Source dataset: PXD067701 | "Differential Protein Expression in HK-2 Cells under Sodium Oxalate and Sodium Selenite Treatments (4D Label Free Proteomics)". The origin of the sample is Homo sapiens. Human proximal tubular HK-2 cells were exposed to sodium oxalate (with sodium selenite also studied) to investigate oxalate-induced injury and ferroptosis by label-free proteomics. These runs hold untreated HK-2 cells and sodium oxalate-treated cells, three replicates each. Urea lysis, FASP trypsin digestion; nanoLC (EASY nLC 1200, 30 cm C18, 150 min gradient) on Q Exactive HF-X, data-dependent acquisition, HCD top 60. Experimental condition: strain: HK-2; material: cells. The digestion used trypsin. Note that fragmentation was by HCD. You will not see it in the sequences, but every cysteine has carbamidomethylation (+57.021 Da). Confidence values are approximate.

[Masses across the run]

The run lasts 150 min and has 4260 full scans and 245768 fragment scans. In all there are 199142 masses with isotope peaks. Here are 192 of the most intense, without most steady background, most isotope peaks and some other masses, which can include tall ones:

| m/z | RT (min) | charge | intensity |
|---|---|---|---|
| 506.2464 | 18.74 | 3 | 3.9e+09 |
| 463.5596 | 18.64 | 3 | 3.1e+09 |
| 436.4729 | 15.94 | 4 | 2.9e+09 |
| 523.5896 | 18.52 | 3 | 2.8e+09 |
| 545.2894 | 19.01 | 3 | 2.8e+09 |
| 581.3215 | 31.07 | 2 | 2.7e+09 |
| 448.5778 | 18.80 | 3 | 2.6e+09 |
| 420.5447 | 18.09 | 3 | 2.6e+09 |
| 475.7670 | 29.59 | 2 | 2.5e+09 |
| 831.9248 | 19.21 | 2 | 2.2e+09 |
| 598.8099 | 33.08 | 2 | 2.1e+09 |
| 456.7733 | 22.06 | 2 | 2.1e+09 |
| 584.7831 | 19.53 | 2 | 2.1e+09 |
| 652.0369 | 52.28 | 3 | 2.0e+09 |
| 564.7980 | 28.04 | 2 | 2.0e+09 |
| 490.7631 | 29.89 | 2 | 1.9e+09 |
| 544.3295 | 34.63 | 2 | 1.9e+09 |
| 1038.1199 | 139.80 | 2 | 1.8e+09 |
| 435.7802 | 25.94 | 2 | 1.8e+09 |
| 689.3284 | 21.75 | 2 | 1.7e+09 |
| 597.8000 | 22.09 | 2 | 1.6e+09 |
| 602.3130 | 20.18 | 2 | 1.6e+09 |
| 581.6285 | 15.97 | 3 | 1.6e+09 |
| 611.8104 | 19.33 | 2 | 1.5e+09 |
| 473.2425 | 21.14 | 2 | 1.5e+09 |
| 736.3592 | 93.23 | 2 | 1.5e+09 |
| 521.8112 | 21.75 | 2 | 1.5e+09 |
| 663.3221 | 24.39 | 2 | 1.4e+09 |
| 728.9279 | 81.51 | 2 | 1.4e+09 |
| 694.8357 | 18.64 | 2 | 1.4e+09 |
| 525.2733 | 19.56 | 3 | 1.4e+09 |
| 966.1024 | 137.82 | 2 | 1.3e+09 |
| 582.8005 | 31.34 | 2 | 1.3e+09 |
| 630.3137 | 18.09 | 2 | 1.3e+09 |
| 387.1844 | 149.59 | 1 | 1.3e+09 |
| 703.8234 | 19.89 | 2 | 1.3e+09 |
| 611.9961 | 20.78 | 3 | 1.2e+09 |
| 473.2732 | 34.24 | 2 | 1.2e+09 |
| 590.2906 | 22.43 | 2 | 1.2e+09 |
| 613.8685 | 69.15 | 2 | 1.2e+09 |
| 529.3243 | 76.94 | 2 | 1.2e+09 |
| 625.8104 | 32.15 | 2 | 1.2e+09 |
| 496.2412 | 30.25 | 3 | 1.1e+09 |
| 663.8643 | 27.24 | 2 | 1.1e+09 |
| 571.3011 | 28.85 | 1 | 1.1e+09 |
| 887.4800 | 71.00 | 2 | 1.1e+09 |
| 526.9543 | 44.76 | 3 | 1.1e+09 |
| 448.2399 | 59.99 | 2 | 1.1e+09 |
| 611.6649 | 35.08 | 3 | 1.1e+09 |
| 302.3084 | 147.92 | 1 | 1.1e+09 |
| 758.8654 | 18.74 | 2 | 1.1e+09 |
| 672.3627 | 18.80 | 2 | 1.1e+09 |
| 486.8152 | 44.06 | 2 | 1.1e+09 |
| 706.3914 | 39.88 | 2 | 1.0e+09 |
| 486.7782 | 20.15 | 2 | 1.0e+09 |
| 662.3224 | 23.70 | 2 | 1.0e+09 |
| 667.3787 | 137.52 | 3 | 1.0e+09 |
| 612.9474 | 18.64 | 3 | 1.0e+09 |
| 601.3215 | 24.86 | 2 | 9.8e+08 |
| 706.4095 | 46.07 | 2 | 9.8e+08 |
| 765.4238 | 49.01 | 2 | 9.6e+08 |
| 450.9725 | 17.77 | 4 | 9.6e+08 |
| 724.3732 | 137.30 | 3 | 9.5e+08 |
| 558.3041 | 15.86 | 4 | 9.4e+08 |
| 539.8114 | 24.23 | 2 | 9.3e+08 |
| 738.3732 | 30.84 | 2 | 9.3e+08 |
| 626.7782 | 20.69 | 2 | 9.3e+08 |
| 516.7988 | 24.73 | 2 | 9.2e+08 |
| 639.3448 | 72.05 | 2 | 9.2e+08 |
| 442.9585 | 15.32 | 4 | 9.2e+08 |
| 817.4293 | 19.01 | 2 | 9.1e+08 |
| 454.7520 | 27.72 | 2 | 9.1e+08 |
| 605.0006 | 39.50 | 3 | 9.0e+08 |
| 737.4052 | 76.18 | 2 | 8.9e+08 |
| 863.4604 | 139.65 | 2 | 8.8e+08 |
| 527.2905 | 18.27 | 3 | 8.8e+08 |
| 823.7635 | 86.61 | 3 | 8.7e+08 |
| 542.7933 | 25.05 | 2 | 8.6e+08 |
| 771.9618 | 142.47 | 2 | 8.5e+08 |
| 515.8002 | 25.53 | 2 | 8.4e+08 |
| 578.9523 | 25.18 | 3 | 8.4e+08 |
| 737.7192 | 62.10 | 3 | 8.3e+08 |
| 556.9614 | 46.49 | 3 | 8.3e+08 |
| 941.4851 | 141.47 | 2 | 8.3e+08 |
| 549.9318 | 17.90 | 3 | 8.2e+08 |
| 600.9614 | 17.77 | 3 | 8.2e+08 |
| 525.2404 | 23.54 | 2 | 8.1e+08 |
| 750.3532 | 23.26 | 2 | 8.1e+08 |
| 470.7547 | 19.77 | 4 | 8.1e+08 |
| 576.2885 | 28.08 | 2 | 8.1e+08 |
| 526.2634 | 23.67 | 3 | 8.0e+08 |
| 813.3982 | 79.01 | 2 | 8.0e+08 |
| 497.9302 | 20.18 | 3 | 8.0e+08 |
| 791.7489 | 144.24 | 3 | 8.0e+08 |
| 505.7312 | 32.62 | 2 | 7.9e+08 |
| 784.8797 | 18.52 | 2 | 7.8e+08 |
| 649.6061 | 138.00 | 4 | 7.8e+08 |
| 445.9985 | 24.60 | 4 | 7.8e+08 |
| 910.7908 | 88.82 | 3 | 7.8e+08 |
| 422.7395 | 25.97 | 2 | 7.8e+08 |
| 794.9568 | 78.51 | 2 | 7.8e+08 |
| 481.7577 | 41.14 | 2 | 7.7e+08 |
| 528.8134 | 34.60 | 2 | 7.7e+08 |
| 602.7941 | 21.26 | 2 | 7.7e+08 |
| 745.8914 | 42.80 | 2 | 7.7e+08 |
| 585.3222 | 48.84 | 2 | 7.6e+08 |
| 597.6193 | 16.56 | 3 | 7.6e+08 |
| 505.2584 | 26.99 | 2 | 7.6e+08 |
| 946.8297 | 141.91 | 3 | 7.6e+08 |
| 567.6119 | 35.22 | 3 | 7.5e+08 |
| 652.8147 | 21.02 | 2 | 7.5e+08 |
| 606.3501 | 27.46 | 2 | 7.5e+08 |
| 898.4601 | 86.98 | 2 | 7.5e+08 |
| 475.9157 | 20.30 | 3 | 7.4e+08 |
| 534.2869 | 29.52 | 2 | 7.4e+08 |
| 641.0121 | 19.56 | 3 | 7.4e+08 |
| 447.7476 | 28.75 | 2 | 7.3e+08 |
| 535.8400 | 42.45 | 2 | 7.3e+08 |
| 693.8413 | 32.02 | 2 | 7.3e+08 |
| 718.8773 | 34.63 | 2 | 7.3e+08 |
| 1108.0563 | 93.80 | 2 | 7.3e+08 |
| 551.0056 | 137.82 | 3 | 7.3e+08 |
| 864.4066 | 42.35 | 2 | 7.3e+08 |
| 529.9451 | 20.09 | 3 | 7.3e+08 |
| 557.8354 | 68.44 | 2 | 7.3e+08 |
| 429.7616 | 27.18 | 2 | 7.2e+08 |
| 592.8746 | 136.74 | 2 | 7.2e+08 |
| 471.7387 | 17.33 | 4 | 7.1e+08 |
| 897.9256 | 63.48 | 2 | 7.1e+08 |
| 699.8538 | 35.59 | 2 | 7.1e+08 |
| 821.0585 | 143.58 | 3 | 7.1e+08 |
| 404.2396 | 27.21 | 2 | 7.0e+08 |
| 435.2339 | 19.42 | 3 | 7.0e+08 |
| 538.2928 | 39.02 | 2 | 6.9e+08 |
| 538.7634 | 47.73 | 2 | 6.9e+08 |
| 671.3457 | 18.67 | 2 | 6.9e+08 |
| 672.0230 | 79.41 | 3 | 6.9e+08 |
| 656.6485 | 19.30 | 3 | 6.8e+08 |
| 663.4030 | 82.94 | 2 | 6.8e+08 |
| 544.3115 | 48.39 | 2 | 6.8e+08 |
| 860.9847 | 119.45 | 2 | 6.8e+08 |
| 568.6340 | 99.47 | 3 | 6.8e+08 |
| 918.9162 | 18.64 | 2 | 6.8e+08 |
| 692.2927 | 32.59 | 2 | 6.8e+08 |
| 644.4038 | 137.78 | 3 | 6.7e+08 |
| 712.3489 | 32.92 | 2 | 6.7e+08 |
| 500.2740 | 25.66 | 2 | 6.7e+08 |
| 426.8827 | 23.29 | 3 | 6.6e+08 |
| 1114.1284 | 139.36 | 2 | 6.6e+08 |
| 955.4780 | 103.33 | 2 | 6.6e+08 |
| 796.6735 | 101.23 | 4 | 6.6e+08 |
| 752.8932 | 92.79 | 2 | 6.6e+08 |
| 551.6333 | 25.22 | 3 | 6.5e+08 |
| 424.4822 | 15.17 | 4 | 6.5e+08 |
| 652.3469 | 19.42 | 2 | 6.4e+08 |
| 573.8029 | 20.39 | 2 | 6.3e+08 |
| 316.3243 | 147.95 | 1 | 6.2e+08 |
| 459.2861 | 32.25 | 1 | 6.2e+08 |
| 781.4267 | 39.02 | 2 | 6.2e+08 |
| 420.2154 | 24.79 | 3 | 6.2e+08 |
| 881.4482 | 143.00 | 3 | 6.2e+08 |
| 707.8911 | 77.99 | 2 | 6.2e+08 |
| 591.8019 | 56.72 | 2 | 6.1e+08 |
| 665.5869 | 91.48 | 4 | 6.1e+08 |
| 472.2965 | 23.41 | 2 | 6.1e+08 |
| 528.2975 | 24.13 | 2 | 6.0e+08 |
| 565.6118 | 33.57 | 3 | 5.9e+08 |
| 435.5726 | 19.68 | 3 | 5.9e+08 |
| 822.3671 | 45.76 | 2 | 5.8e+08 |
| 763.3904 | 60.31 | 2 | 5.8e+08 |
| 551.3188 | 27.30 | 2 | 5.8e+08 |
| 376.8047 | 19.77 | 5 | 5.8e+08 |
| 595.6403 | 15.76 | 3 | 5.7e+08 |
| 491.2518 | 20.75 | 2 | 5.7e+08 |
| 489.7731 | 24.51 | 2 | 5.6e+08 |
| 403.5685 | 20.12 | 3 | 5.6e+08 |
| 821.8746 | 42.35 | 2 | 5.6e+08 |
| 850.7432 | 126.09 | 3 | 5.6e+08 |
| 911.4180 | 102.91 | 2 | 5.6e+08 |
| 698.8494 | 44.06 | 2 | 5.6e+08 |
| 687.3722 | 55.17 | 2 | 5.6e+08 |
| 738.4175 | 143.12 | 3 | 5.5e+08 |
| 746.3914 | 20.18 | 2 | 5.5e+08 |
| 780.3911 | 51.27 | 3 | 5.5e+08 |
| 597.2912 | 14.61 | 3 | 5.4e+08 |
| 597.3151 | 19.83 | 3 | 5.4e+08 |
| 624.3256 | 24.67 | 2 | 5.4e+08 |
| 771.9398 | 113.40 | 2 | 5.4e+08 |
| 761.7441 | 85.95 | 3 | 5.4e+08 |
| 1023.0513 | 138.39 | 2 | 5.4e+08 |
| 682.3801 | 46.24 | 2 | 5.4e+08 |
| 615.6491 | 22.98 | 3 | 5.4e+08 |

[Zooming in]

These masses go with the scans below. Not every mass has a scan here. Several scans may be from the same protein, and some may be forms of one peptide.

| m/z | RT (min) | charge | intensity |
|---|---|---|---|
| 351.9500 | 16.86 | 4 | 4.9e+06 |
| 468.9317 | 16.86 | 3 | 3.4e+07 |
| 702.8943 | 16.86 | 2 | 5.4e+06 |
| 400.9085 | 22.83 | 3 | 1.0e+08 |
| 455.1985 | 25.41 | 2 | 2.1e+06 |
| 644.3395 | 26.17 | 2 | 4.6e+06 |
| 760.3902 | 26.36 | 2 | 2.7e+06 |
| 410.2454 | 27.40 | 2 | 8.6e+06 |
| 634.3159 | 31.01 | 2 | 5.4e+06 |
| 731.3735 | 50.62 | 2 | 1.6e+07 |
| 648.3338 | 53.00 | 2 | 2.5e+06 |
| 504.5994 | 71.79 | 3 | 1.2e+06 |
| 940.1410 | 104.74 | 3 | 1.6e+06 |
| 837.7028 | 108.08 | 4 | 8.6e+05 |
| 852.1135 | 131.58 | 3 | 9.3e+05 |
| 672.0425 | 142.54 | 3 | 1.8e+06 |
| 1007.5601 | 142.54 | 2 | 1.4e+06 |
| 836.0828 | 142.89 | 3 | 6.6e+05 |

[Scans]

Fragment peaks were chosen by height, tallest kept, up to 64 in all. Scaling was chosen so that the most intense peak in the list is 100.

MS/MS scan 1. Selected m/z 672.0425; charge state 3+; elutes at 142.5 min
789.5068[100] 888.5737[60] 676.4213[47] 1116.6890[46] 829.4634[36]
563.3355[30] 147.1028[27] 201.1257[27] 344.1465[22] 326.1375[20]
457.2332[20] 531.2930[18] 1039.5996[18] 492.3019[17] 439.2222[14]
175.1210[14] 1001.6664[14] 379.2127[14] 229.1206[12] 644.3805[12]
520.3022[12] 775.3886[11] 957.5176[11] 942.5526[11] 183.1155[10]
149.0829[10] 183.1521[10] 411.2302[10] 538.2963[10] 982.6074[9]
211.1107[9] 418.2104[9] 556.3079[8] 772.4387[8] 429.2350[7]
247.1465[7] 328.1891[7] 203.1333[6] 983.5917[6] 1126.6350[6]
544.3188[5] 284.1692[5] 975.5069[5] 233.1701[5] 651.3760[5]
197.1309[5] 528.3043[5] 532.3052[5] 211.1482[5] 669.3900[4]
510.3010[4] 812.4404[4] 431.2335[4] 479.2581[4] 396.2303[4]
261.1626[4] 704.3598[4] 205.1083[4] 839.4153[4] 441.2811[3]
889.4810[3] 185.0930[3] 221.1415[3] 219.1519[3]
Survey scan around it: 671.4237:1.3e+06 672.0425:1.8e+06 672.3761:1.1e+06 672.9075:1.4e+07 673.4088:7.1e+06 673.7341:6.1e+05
Matches: {"SPVFLCALSPLGQLLQDR": "high"}
From: Monocarboxylate transporter 4 (SLC16A3, O15427)
Fragment ions: 175.1210 is y1 | 418.2104 is y3 | 531.2930 is y4 | 644.3805 is y5 | 772.4387 is y6 | 829.4634 is y7 | 942.5526 is y8 | 1039.5996 is y9 | 520.3022 is y9++ | 1126.6350 is y10 | 185.0930 is b2 | 431.2335 is b4 | 544.3188 is b5 | 775.3886 is b7 | 975.5069 is b9 | 812.4404 is y7-NH3 | 396.2303 is int PLGQ

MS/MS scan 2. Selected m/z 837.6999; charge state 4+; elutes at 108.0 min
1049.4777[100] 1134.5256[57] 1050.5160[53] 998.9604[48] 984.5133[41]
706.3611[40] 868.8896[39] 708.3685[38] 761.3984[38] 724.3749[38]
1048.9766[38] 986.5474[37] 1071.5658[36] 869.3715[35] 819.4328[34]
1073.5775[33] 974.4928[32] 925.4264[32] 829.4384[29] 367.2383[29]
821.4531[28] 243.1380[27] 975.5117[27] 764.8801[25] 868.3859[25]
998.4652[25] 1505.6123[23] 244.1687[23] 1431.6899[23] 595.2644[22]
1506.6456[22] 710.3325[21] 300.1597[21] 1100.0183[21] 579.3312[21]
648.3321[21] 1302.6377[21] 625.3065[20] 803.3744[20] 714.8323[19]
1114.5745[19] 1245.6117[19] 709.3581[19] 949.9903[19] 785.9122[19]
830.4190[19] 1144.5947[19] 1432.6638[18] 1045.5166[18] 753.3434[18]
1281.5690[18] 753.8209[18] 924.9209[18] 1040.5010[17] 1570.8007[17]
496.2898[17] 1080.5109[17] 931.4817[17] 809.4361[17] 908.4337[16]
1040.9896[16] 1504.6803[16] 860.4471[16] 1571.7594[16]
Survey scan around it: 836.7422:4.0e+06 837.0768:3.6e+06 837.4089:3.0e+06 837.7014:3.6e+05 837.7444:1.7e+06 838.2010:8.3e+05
Matches: {"ISPEKPITLAVGDGANDVSMIQEAHVGIGIMGK": "low"}
From: Phospholipid-transporting ATPase IF (ATP11B, Q9Y2G3), if the peptide is right
Fragment ions: 1570.8007 is y15 | 785.9122 is y15++ | 949.9903 is y18++ | 1100.0183 is y22++

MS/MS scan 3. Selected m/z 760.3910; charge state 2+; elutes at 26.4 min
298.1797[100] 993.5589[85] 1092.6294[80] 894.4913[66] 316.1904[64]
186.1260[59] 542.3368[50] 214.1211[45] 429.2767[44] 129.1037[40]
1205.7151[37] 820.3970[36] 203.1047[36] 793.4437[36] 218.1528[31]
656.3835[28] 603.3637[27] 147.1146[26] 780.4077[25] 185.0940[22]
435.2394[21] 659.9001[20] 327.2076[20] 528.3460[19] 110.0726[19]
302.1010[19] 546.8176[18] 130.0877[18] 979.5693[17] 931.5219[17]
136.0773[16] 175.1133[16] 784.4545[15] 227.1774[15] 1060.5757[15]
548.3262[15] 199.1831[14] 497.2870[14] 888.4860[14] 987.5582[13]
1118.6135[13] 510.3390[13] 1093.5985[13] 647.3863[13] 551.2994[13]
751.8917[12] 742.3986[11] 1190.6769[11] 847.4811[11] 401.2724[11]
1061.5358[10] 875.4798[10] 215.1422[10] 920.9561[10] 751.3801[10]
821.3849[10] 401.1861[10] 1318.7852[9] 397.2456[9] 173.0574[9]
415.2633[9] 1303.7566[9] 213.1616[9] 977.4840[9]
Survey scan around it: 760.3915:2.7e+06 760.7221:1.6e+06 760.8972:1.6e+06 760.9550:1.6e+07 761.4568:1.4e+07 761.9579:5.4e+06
Matches: {"DSEKEFHVLPYR": "fairly high"}
From: Protein odr-4 homolog (ODR4, Q5SWX8)
Fragment ions: 435.2394 is y3 | 548.3262 is y4 | 647.3863 is y5 | 784.4545 is y6 | 931.5219 is y7 | 1060.5757 is y8 | 751.3801 is parent-H2O++ | 110.0726 is imm(H) | 136.0773 is imm(Y)

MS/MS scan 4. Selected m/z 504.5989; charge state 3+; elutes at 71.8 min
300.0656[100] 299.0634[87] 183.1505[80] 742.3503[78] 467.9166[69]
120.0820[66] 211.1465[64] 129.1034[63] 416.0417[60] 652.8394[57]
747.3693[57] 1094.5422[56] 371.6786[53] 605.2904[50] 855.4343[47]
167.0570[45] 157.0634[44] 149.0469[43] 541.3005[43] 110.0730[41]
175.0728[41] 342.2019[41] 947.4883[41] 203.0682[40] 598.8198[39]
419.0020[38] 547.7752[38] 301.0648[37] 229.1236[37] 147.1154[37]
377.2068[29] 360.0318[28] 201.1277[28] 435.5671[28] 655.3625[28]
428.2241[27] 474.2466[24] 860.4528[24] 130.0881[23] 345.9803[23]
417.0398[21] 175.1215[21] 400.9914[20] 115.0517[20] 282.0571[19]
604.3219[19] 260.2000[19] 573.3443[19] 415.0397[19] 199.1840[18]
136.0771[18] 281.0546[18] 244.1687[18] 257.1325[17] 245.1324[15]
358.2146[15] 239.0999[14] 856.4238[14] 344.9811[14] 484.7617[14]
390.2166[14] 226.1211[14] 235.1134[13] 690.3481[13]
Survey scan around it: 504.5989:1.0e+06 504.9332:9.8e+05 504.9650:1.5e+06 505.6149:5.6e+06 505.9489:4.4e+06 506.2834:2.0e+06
Matches: {"SDLDLLLHMNNAR": "high"}
From: Protein THEM6 (THEM6, Q8WUY1)
Fragment ions: 175.1215 is y1 | 474.2466 is y4 | 605.2904 is y5 | 742.3503 is y6 | 371.6786 is y6++ | 855.4343 is y7 | 428.2241 is y7++ | 484.7617 is y8++ | 541.3005 is y9++ | 598.8198 is y10++ | 655.3625 is y11++ | 203.0682 is b2 | 175.0728 is a2 | 110.0730 is imm(H)

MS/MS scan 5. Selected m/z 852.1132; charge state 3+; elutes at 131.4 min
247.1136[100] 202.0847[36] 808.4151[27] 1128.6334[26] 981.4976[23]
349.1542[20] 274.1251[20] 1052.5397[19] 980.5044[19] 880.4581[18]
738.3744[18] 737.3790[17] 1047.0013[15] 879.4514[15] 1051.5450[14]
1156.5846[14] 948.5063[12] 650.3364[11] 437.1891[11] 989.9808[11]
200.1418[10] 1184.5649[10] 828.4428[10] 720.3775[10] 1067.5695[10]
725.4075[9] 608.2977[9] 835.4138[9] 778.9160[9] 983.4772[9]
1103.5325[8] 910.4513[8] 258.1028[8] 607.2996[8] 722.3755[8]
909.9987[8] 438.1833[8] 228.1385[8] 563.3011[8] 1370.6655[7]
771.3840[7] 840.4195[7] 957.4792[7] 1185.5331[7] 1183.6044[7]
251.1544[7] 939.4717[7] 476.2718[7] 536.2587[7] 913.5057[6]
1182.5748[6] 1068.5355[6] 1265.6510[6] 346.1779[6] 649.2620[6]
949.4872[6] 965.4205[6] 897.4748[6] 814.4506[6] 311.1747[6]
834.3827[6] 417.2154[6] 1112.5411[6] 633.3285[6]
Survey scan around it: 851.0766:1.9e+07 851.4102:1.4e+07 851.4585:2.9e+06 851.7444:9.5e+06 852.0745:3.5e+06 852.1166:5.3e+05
Matches: {"LHIEDYSVSQTTLDQVFVNFAK": "low"}
From: Phospholipid-transporting ATPase ABCA1 (ABCA1, O95477), if the peptide is right
Fragment ions: 725.4075 is y6 | 1067.5695 is y9 | 251.1544 is b2 | 771.3840 is b6 | 957.4792 is b8 | 200.1418 is y2-H2O | 939.4717 is b8-H2O
Likely interfering peptide: LCYVALDFEQEMATAASSSSLEK/3 at m/z 850.74, with 274.1251 is b2 | 437.1891 is b3 | 536.2587 is b4 | 607.2996 is b5 | 737.3790 is y7 | 808.4151 is y8 | 835.4138 is b7 | 879.4514 is y9 | 980.5044 is y10 | 1051.5450 is y11 | 1182.5748 is y12

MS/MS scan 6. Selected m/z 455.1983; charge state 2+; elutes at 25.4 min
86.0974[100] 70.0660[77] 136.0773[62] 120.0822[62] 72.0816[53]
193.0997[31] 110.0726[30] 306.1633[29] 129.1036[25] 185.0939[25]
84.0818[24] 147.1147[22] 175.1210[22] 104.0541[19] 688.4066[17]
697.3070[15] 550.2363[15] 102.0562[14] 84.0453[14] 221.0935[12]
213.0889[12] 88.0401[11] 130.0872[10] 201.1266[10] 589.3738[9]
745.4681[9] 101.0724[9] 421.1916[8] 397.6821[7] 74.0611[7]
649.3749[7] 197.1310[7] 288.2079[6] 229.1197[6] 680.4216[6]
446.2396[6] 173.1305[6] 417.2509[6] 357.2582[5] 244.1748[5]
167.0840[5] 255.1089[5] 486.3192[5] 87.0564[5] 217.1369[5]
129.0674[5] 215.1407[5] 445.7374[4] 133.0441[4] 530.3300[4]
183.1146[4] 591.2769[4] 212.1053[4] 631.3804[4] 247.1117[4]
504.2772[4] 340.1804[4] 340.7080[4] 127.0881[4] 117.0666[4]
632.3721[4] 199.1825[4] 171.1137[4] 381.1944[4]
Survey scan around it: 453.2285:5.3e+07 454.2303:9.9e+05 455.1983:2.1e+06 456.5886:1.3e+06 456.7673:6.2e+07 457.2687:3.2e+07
Matches: {"DPFEDMR": "fairly high"}
From: Phospholipid-transporting ATPase ABCA1 (ABCA1, O95477)
Fragment ions: 175.1210 is y1 | 306.1633 is y2 | 421.1916 is y3 | 550.2363 is y4 | 697.3070 is y5 | 397.6821 is y6++ | 213.0889 is b2 | 88.0401 is a1 | 185.0939 is a2 | 70.0660 is imm(P) | 84.0453 is imm(E-H2O) | 102.0562 is imm(E) | 104.0541 is imm(M) | 120.0822 is imm(F)

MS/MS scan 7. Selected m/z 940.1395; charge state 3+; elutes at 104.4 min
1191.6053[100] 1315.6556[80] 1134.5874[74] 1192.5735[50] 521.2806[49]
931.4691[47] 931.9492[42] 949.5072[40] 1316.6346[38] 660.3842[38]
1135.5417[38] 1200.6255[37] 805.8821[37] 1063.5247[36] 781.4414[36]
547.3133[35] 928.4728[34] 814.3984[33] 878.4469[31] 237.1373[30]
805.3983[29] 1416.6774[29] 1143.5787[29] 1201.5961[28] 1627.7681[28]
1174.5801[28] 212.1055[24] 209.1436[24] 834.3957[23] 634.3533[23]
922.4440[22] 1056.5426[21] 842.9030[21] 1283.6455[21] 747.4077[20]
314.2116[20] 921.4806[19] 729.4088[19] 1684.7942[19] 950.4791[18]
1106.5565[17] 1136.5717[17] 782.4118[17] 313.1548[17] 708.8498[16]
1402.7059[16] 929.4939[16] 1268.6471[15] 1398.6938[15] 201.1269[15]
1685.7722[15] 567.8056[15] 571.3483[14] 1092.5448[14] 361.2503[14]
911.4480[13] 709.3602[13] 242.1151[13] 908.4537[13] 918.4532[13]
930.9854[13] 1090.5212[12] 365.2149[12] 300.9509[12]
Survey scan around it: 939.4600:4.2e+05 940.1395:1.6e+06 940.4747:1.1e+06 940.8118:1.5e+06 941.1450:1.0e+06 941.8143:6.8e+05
Matches: unidentified

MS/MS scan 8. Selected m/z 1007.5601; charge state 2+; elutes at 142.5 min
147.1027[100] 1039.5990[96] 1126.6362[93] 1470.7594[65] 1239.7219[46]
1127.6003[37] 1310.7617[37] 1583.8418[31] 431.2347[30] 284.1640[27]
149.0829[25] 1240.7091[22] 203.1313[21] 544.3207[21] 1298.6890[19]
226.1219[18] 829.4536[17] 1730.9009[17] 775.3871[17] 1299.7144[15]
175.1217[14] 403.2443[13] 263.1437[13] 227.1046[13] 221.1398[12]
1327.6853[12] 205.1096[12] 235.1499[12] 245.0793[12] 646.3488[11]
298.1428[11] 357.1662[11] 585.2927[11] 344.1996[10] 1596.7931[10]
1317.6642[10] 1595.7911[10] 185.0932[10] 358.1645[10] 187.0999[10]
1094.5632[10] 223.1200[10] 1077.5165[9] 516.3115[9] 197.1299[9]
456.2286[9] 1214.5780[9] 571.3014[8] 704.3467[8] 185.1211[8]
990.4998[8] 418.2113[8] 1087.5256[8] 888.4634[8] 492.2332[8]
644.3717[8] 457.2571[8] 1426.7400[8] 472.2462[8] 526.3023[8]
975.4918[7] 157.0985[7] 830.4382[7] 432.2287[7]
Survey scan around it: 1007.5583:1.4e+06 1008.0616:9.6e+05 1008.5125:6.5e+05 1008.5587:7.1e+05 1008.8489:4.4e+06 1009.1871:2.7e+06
The same neutral mass as scan 1, in a different charge state and at about the same time. The peaks in common include that scan's b7, b9, y1, y3, y5, y7, y9 and y10.
Matches: {"SPVFLCALSPLGQLLQDR": "high"}
From: Monocarboxylate transporter 4 (SLC16A3, O15427)
Fragment ions: 175.1217 is y1 | 418.2113 is y3 | 644.3717 is y5 | 829.4536 is y7 | 1039.5990 is y9 | 1126.6362 is y10 | 1239.7219 is y11 | 1310.7617 is y12 | 1470.7594 is y13 | 1583.8418 is y14 | 1730.9009 is y15 | 185.0932 is b2 | 284.1640 is b3 | 431.2347 is b4 | 544.3207 is b5 | 704.3467 is b6 | 775.3871 is b7 | 888.4634 is b8 | 975.4918 is b9 | 526.3023 is b5-H2O | 157.0985 is a2 | 197.1299 is int PV | 344.1996 is int PVF | 492.2332 is int FLCA

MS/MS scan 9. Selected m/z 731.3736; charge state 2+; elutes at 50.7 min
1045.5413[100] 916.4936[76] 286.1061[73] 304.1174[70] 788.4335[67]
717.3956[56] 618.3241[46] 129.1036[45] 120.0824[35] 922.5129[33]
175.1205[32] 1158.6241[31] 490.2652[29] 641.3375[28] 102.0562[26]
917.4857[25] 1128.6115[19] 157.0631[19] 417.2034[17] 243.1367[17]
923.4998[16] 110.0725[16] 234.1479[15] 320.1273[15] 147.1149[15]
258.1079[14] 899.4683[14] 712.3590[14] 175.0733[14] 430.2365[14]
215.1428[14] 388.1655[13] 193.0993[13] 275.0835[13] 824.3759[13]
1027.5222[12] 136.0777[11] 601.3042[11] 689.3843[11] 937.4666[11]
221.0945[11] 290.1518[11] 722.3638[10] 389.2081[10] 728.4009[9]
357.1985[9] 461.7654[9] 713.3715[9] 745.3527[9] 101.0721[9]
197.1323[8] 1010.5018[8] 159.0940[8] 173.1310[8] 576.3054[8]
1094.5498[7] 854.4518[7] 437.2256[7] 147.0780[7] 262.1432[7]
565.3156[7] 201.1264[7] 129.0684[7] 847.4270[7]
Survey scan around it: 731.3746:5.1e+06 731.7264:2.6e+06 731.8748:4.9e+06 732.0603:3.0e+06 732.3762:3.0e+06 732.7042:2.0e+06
Matches: {"SSEIEQAVQSLDR": "high"}
From: Actin-related protein 2/3 complex subunit 5-like protein (ARPC5L, Q9BPX5)
Fragment ions: 175.1205 is y1 | 290.1518 is y2 | 490.2652 is y4 | 618.3241 is y5 | 717.3956 is y6 | 788.4335 is y7 | 916.4936 is y8 | 1045.5413 is y9 | 1158.6241 is y10 | 175.0733 is b2 | 304.1174 is b3 | 417.2034 is b4 | 601.3042 is y5-NH3 | 899.4683 is y8-NH3 | 1027.5222 is y9-H2O | 157.0631 is b2-H2O | 286.1061 is b3-H2O | 147.0780 is a2 | 389.2081 is a4 | 722.3638 is parent-H2O++ | 173.1310 is int SL-CO | 201.1264 is int SL | 215.1428 is int EI-CO | 243.1367 is int EI | 101.0721 is imm(Q) | 102.0562 is imm(E)
Likely interfering peptide: CNILHADIKPDNILVNESK/3 at m/z 731.73, with 147.1149 is y1 | 234.1479 is y2 | 275.0835 is b2 | 388.1655 is b3 | 576.3054 is y5 | 824.3759 is b7 | 937.4666 is b8

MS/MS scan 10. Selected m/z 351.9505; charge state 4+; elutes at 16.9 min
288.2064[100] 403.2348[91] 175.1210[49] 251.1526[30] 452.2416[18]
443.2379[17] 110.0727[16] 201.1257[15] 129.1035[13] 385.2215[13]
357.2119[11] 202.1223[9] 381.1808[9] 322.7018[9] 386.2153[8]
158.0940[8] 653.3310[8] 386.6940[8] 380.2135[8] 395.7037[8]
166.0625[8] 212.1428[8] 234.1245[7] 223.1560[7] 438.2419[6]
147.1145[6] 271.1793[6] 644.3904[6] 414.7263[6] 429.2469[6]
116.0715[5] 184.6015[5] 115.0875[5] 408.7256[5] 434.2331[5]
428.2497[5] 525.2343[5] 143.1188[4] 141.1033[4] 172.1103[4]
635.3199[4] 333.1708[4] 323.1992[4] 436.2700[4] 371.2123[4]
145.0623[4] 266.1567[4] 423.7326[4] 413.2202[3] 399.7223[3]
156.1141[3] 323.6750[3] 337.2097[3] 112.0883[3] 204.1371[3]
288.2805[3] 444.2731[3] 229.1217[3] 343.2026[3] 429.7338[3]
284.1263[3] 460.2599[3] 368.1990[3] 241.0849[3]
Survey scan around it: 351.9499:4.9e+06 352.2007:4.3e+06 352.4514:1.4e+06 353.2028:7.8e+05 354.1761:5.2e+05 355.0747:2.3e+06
Matches: {"LHKPPADSGVDLR": "high"}
From: Monocarboxylate transporter 4 (SLC16A3, O15427)
Fragment ions: 175.1210 is y1 | 288.2064 is y2 | 403.2348 is y3 | 202.1223 is y3++ | 251.1526 is b2 | 644.3904 is b6 | 322.7018 is b6++ | 380.2135 is b7++ | 423.7326 is b8++ | 452.2416 is b9++ | 158.0940 is y1-NH3 | 271.1793 is y2-NH3 | 385.2215 is y3-H2O | 371.2123 is b7-H2O++ | 414.7263 is b8-H2O++ | 443.2379 is b9-H2O++ | 223.1560 is a2 | 145.0623 is int SG | 201.1257 is int DL-CO | 229.1217 is int DL | 284.1263 is int PAD | 381.1808 is int PPAD | 525.2343 is int PPADSG | 110.0727 is imm(H) | 112.0883 is imm(R-NH3)

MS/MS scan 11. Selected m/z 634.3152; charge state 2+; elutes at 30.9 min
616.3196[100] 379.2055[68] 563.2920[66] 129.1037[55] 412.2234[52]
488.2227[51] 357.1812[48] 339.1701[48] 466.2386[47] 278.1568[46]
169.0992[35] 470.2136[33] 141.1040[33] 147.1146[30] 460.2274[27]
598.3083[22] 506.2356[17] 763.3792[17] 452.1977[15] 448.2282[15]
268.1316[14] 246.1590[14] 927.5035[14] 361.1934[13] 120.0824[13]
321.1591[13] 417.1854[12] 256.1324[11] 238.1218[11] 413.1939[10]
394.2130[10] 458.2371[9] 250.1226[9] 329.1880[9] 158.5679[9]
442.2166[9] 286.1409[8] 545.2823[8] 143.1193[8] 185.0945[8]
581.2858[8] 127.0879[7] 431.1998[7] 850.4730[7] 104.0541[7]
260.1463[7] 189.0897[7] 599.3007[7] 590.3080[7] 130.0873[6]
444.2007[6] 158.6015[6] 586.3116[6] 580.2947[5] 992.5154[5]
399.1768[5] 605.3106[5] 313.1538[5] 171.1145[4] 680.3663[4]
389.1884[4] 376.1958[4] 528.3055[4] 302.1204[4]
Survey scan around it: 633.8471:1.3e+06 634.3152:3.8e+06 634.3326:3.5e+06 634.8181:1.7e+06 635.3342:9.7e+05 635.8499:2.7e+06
Matches: none found

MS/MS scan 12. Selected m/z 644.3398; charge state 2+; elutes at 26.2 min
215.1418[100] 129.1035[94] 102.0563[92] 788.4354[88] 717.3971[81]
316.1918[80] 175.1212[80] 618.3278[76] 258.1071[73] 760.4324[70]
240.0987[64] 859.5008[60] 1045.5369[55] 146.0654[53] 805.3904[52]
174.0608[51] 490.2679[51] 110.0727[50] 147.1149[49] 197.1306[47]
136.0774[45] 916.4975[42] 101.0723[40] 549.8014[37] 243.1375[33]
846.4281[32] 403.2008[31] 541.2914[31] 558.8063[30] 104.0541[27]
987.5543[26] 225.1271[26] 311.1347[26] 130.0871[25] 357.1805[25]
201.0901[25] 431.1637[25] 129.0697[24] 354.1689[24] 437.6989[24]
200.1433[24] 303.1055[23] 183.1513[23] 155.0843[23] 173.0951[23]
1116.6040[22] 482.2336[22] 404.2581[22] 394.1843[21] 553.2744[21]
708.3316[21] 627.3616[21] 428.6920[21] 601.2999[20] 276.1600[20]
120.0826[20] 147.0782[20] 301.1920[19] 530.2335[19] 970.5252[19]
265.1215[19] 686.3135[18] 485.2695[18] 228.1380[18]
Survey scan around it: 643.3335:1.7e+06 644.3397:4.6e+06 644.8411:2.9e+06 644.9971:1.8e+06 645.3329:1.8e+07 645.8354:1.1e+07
Compared with scan 9, this peptide measures about 174.07 Da lighter. Recurring here: that scan's y1, y4, y5, y6, y7, y8 and y9. Moved by the same mass: that scan's b4 to 243.1375 (b2 here).
Matches: {"EIEQAVQSLDR": "high"}
From: Actin-related protein 2/3 complex subunit 5-like protein (ARPC5L, Q9BPX5)
Fragment ions: 175.1212 is y1 | 490.2679 is y4 | 618.3278 is y5 | 717.3971 is y6 | 788.4354 is y7 | 916.4975 is y8 | 1045.5369 is y9 | 243.1375 is b2 | 601.2999 is y5-NH3 | 225.1271 is b2-H2O | 354.1689 is b3-H2O | 482.2336 is b4-H2O | 102.0563 is a1 | 215.1418 is a2 | 101.0723 is imm(Q)

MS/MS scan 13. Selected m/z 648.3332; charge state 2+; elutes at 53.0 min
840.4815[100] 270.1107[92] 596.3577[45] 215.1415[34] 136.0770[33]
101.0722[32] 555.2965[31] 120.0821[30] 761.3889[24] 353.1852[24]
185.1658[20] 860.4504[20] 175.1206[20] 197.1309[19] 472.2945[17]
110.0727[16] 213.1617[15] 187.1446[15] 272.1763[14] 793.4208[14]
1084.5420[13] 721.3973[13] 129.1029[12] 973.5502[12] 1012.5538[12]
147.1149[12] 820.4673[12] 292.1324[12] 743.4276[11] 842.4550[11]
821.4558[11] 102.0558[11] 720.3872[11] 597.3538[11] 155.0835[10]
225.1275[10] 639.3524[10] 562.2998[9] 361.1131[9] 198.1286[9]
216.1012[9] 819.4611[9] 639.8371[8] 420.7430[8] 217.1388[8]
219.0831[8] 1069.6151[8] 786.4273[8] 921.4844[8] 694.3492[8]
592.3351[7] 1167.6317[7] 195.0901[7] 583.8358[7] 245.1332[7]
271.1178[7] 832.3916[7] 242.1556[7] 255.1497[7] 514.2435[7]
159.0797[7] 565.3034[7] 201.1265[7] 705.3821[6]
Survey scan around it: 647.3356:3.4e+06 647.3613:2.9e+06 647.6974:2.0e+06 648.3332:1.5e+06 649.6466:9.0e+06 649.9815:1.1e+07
Matches: {"DAPGDPFPLNPR": "high"}
From: Pre-rRNA-processing protein TSR1 homolog (TSR1, Q2NL82)
Fragment ions: 175.1206 is y1 | 272.1763 is y2 | 596.3577 is y5 | 743.4276 is y6 | 840.4815 is y7 | 420.7430 is y7++ | 555.2965 is y10++ | 255.1497 is y2-NH3 | 159.0797 is a2 | 270.1107 is int PGD | 120.0821 is imm(F)

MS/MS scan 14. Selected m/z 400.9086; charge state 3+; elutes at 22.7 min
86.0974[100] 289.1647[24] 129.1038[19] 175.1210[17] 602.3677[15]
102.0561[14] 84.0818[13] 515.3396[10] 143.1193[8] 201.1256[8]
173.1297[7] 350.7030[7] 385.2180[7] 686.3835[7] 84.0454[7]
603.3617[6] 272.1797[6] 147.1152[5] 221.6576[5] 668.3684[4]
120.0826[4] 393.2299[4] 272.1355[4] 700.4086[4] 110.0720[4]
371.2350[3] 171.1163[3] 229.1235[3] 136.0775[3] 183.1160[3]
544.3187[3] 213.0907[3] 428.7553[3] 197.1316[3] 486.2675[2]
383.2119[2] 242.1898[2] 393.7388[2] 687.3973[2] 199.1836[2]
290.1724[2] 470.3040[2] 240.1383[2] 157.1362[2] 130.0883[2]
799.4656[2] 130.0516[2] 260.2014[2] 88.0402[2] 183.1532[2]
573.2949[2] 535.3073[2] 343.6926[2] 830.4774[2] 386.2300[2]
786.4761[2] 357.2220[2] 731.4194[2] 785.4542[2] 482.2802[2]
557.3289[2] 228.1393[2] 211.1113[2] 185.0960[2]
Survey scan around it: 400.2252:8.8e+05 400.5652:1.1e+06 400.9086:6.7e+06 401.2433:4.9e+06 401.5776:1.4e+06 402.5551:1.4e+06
Matches: {"IDVSAISNLIR": "medium"}
From: Phospholipid-transporting ATPase ABCA1 (ABCA1, O95477), if the peptide is right
Fragment ions: 175.1210 is y1 | 515.3396 is y4 | 602.3677 is y5 | 786.4761 is y7 | 393.7388 is y7++ | 544.3187 is y10++ | 229.1235 is b2 | 486.2675 is b5 | 686.3835 is b7 | 428.7553 is y8-NH3++ | 535.3073 is y10-H2O++ | 211.1113 is b2-H2O | 668.3684 is b7-H2O | 201.1256 is a2 | 228.1393 is int NL | 371.2350 is int VSAI | 86.0974 is imm(L/I) | 88.0402 is imm(D)

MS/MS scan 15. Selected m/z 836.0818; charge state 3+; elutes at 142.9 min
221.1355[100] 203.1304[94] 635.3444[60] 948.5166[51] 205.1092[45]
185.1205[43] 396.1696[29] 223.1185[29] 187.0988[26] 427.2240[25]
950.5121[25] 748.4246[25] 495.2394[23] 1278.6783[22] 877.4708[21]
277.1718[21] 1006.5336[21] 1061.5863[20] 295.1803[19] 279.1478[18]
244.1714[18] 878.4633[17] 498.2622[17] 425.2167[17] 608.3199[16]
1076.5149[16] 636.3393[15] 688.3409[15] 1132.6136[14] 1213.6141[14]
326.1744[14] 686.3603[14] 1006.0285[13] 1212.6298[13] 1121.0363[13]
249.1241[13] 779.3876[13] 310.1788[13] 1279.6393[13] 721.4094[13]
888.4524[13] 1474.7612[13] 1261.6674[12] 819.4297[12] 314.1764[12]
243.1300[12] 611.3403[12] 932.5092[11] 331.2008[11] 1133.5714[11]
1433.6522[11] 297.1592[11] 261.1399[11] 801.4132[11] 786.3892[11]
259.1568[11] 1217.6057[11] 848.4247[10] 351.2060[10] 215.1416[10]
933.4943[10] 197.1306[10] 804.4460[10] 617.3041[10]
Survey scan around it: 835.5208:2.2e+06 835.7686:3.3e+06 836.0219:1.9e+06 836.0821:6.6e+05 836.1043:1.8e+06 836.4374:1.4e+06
Matches: {"TFQELAVFHDLEGMWEELSPK": "fairly high"}
From: Phospholipid-transporting ATPase ABCA1 (ABCA1, O95477)
Fragment ions: 244.1714 is y2 | 331.2008 is y3 | 888.4524 is y7 | 1076.5149 is y9 | 1433.6522 is y12 | 249.1241 is b2 | 314.1764 is y3-NH3 | 1121.0363 is y19-NH3++

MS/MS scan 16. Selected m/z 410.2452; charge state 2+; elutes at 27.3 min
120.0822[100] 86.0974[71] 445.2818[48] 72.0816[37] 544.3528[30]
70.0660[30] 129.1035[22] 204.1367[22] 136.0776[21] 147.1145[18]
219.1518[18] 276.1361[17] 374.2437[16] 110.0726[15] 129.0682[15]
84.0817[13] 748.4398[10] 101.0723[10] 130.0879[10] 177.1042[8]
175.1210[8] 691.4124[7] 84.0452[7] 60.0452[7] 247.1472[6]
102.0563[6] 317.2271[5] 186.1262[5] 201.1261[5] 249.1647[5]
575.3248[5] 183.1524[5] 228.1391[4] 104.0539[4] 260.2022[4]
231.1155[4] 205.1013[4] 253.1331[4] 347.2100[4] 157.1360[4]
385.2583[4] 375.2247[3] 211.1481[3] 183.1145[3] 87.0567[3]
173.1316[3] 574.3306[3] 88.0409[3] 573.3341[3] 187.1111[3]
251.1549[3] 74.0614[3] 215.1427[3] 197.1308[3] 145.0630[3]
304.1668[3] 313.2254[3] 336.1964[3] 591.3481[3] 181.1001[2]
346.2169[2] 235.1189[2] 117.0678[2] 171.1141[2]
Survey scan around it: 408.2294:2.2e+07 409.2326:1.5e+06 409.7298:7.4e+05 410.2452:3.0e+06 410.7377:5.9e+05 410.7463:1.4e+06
Matches: {"AGFVAGLGK": "high"}
From: Monocarboxylate transporter 4 (SLC16A3, O15427)
Fragment ions: 147.1145 is y1 | 204.1367 is y2 | 317.2271 is y3 | 374.2437 is y4 | 445.2818 is y5 | 544.3528 is y6 | 691.4124 is y7 | 346.2169 is y7++ | 748.4398 is y8 | 129.0682 is b2 | 276.1361 is b3 | 129.1035 is y1-H2O | 130.0879 is y1-NH3 | 186.1262 is y2-H2O | 187.1111 is y2-NH3 | 101.0723 is a2 | 171.1141 is int VA | 177.1042 is int GF-CO | 205.1013 is int GF | 219.1518 is int FV-CO | 228.1391 is int VAG | 247.1472 is int FV | 304.1668 is int GFV | 72.0816 is imm(V) | 84.0817 is imm(K-NH3) | 86.0974 is imm(L/I) | 120.0822 is imm(F)

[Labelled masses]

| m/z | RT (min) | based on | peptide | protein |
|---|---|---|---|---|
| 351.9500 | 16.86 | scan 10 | LHKPPADSGVDLR | SLC16A3 |
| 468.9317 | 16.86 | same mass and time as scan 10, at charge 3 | LHKPPADSGVDLR | SLC16A3 |
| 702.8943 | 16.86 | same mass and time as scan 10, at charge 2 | LHKPPADSGVDLR | SLC16A3 |
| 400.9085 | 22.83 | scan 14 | IDVSAISNLIR (uncertain) | ABCA1, if the peptide is right |
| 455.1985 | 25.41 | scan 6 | DPFEDMR | ABCA1 |
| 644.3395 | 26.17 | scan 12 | EIEQAVQSLDR | ARPC5L |
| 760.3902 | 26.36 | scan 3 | DSEKEFHVLPYR | ODR4 |
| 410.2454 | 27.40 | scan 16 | AGFVAGLGK | SLC16A3 |
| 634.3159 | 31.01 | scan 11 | unlabelled | - |
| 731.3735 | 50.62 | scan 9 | SSEIEQAVQSLDR | ARPC5L |
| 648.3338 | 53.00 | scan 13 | DAPGDPFPLNPR | TSR1 |
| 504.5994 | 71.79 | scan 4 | SDLDLLLHMNNAR | THEM6 |
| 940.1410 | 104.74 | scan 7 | unlabelled | - |
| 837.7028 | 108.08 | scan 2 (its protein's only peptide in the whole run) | ISPEKPITLAVGDGANDVSMIQEAHVGIGIMGK (uncertain) | ATP11B, if the peptide is right (rests on one peptide) |
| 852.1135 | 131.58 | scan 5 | LHIEDYSVSQTTLDQVFVNFAK (uncertain) | ABCA1, if the peptide is right |
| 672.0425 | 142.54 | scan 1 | SPVFLCALSPLGQLLQDR | SLC16A3 |
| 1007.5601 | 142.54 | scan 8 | SPVFLCALSPLGQLLQDR | SLC16A3 |
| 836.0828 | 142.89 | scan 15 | TFQELAVFHDLEGMWEELSPK | ABCA1 |

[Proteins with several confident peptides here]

- Scans 1, 8, 10 and 16: 3 peptides of Monocarboxylate transporter 4 (SLC16A3, O15427). These scans cover residues 156-173, 281-289 and 429-441 of its 465 residues.
- Scans 6 and 15: 2 peptides of Phospholipid-transporting ATPase ABCA1 (ABCA1, O95477). These scans cover residues 402-422 and 581-587 of its 2261 residues. Scans 5 and 14 may belong here too.
- Scans 9 and 12: 2 peptides of Actin-related protein 2/3 complex subunit 5-like protein (ARPC5L, Q9BPX5). These scans cover residues 90-102 of its 153 residues.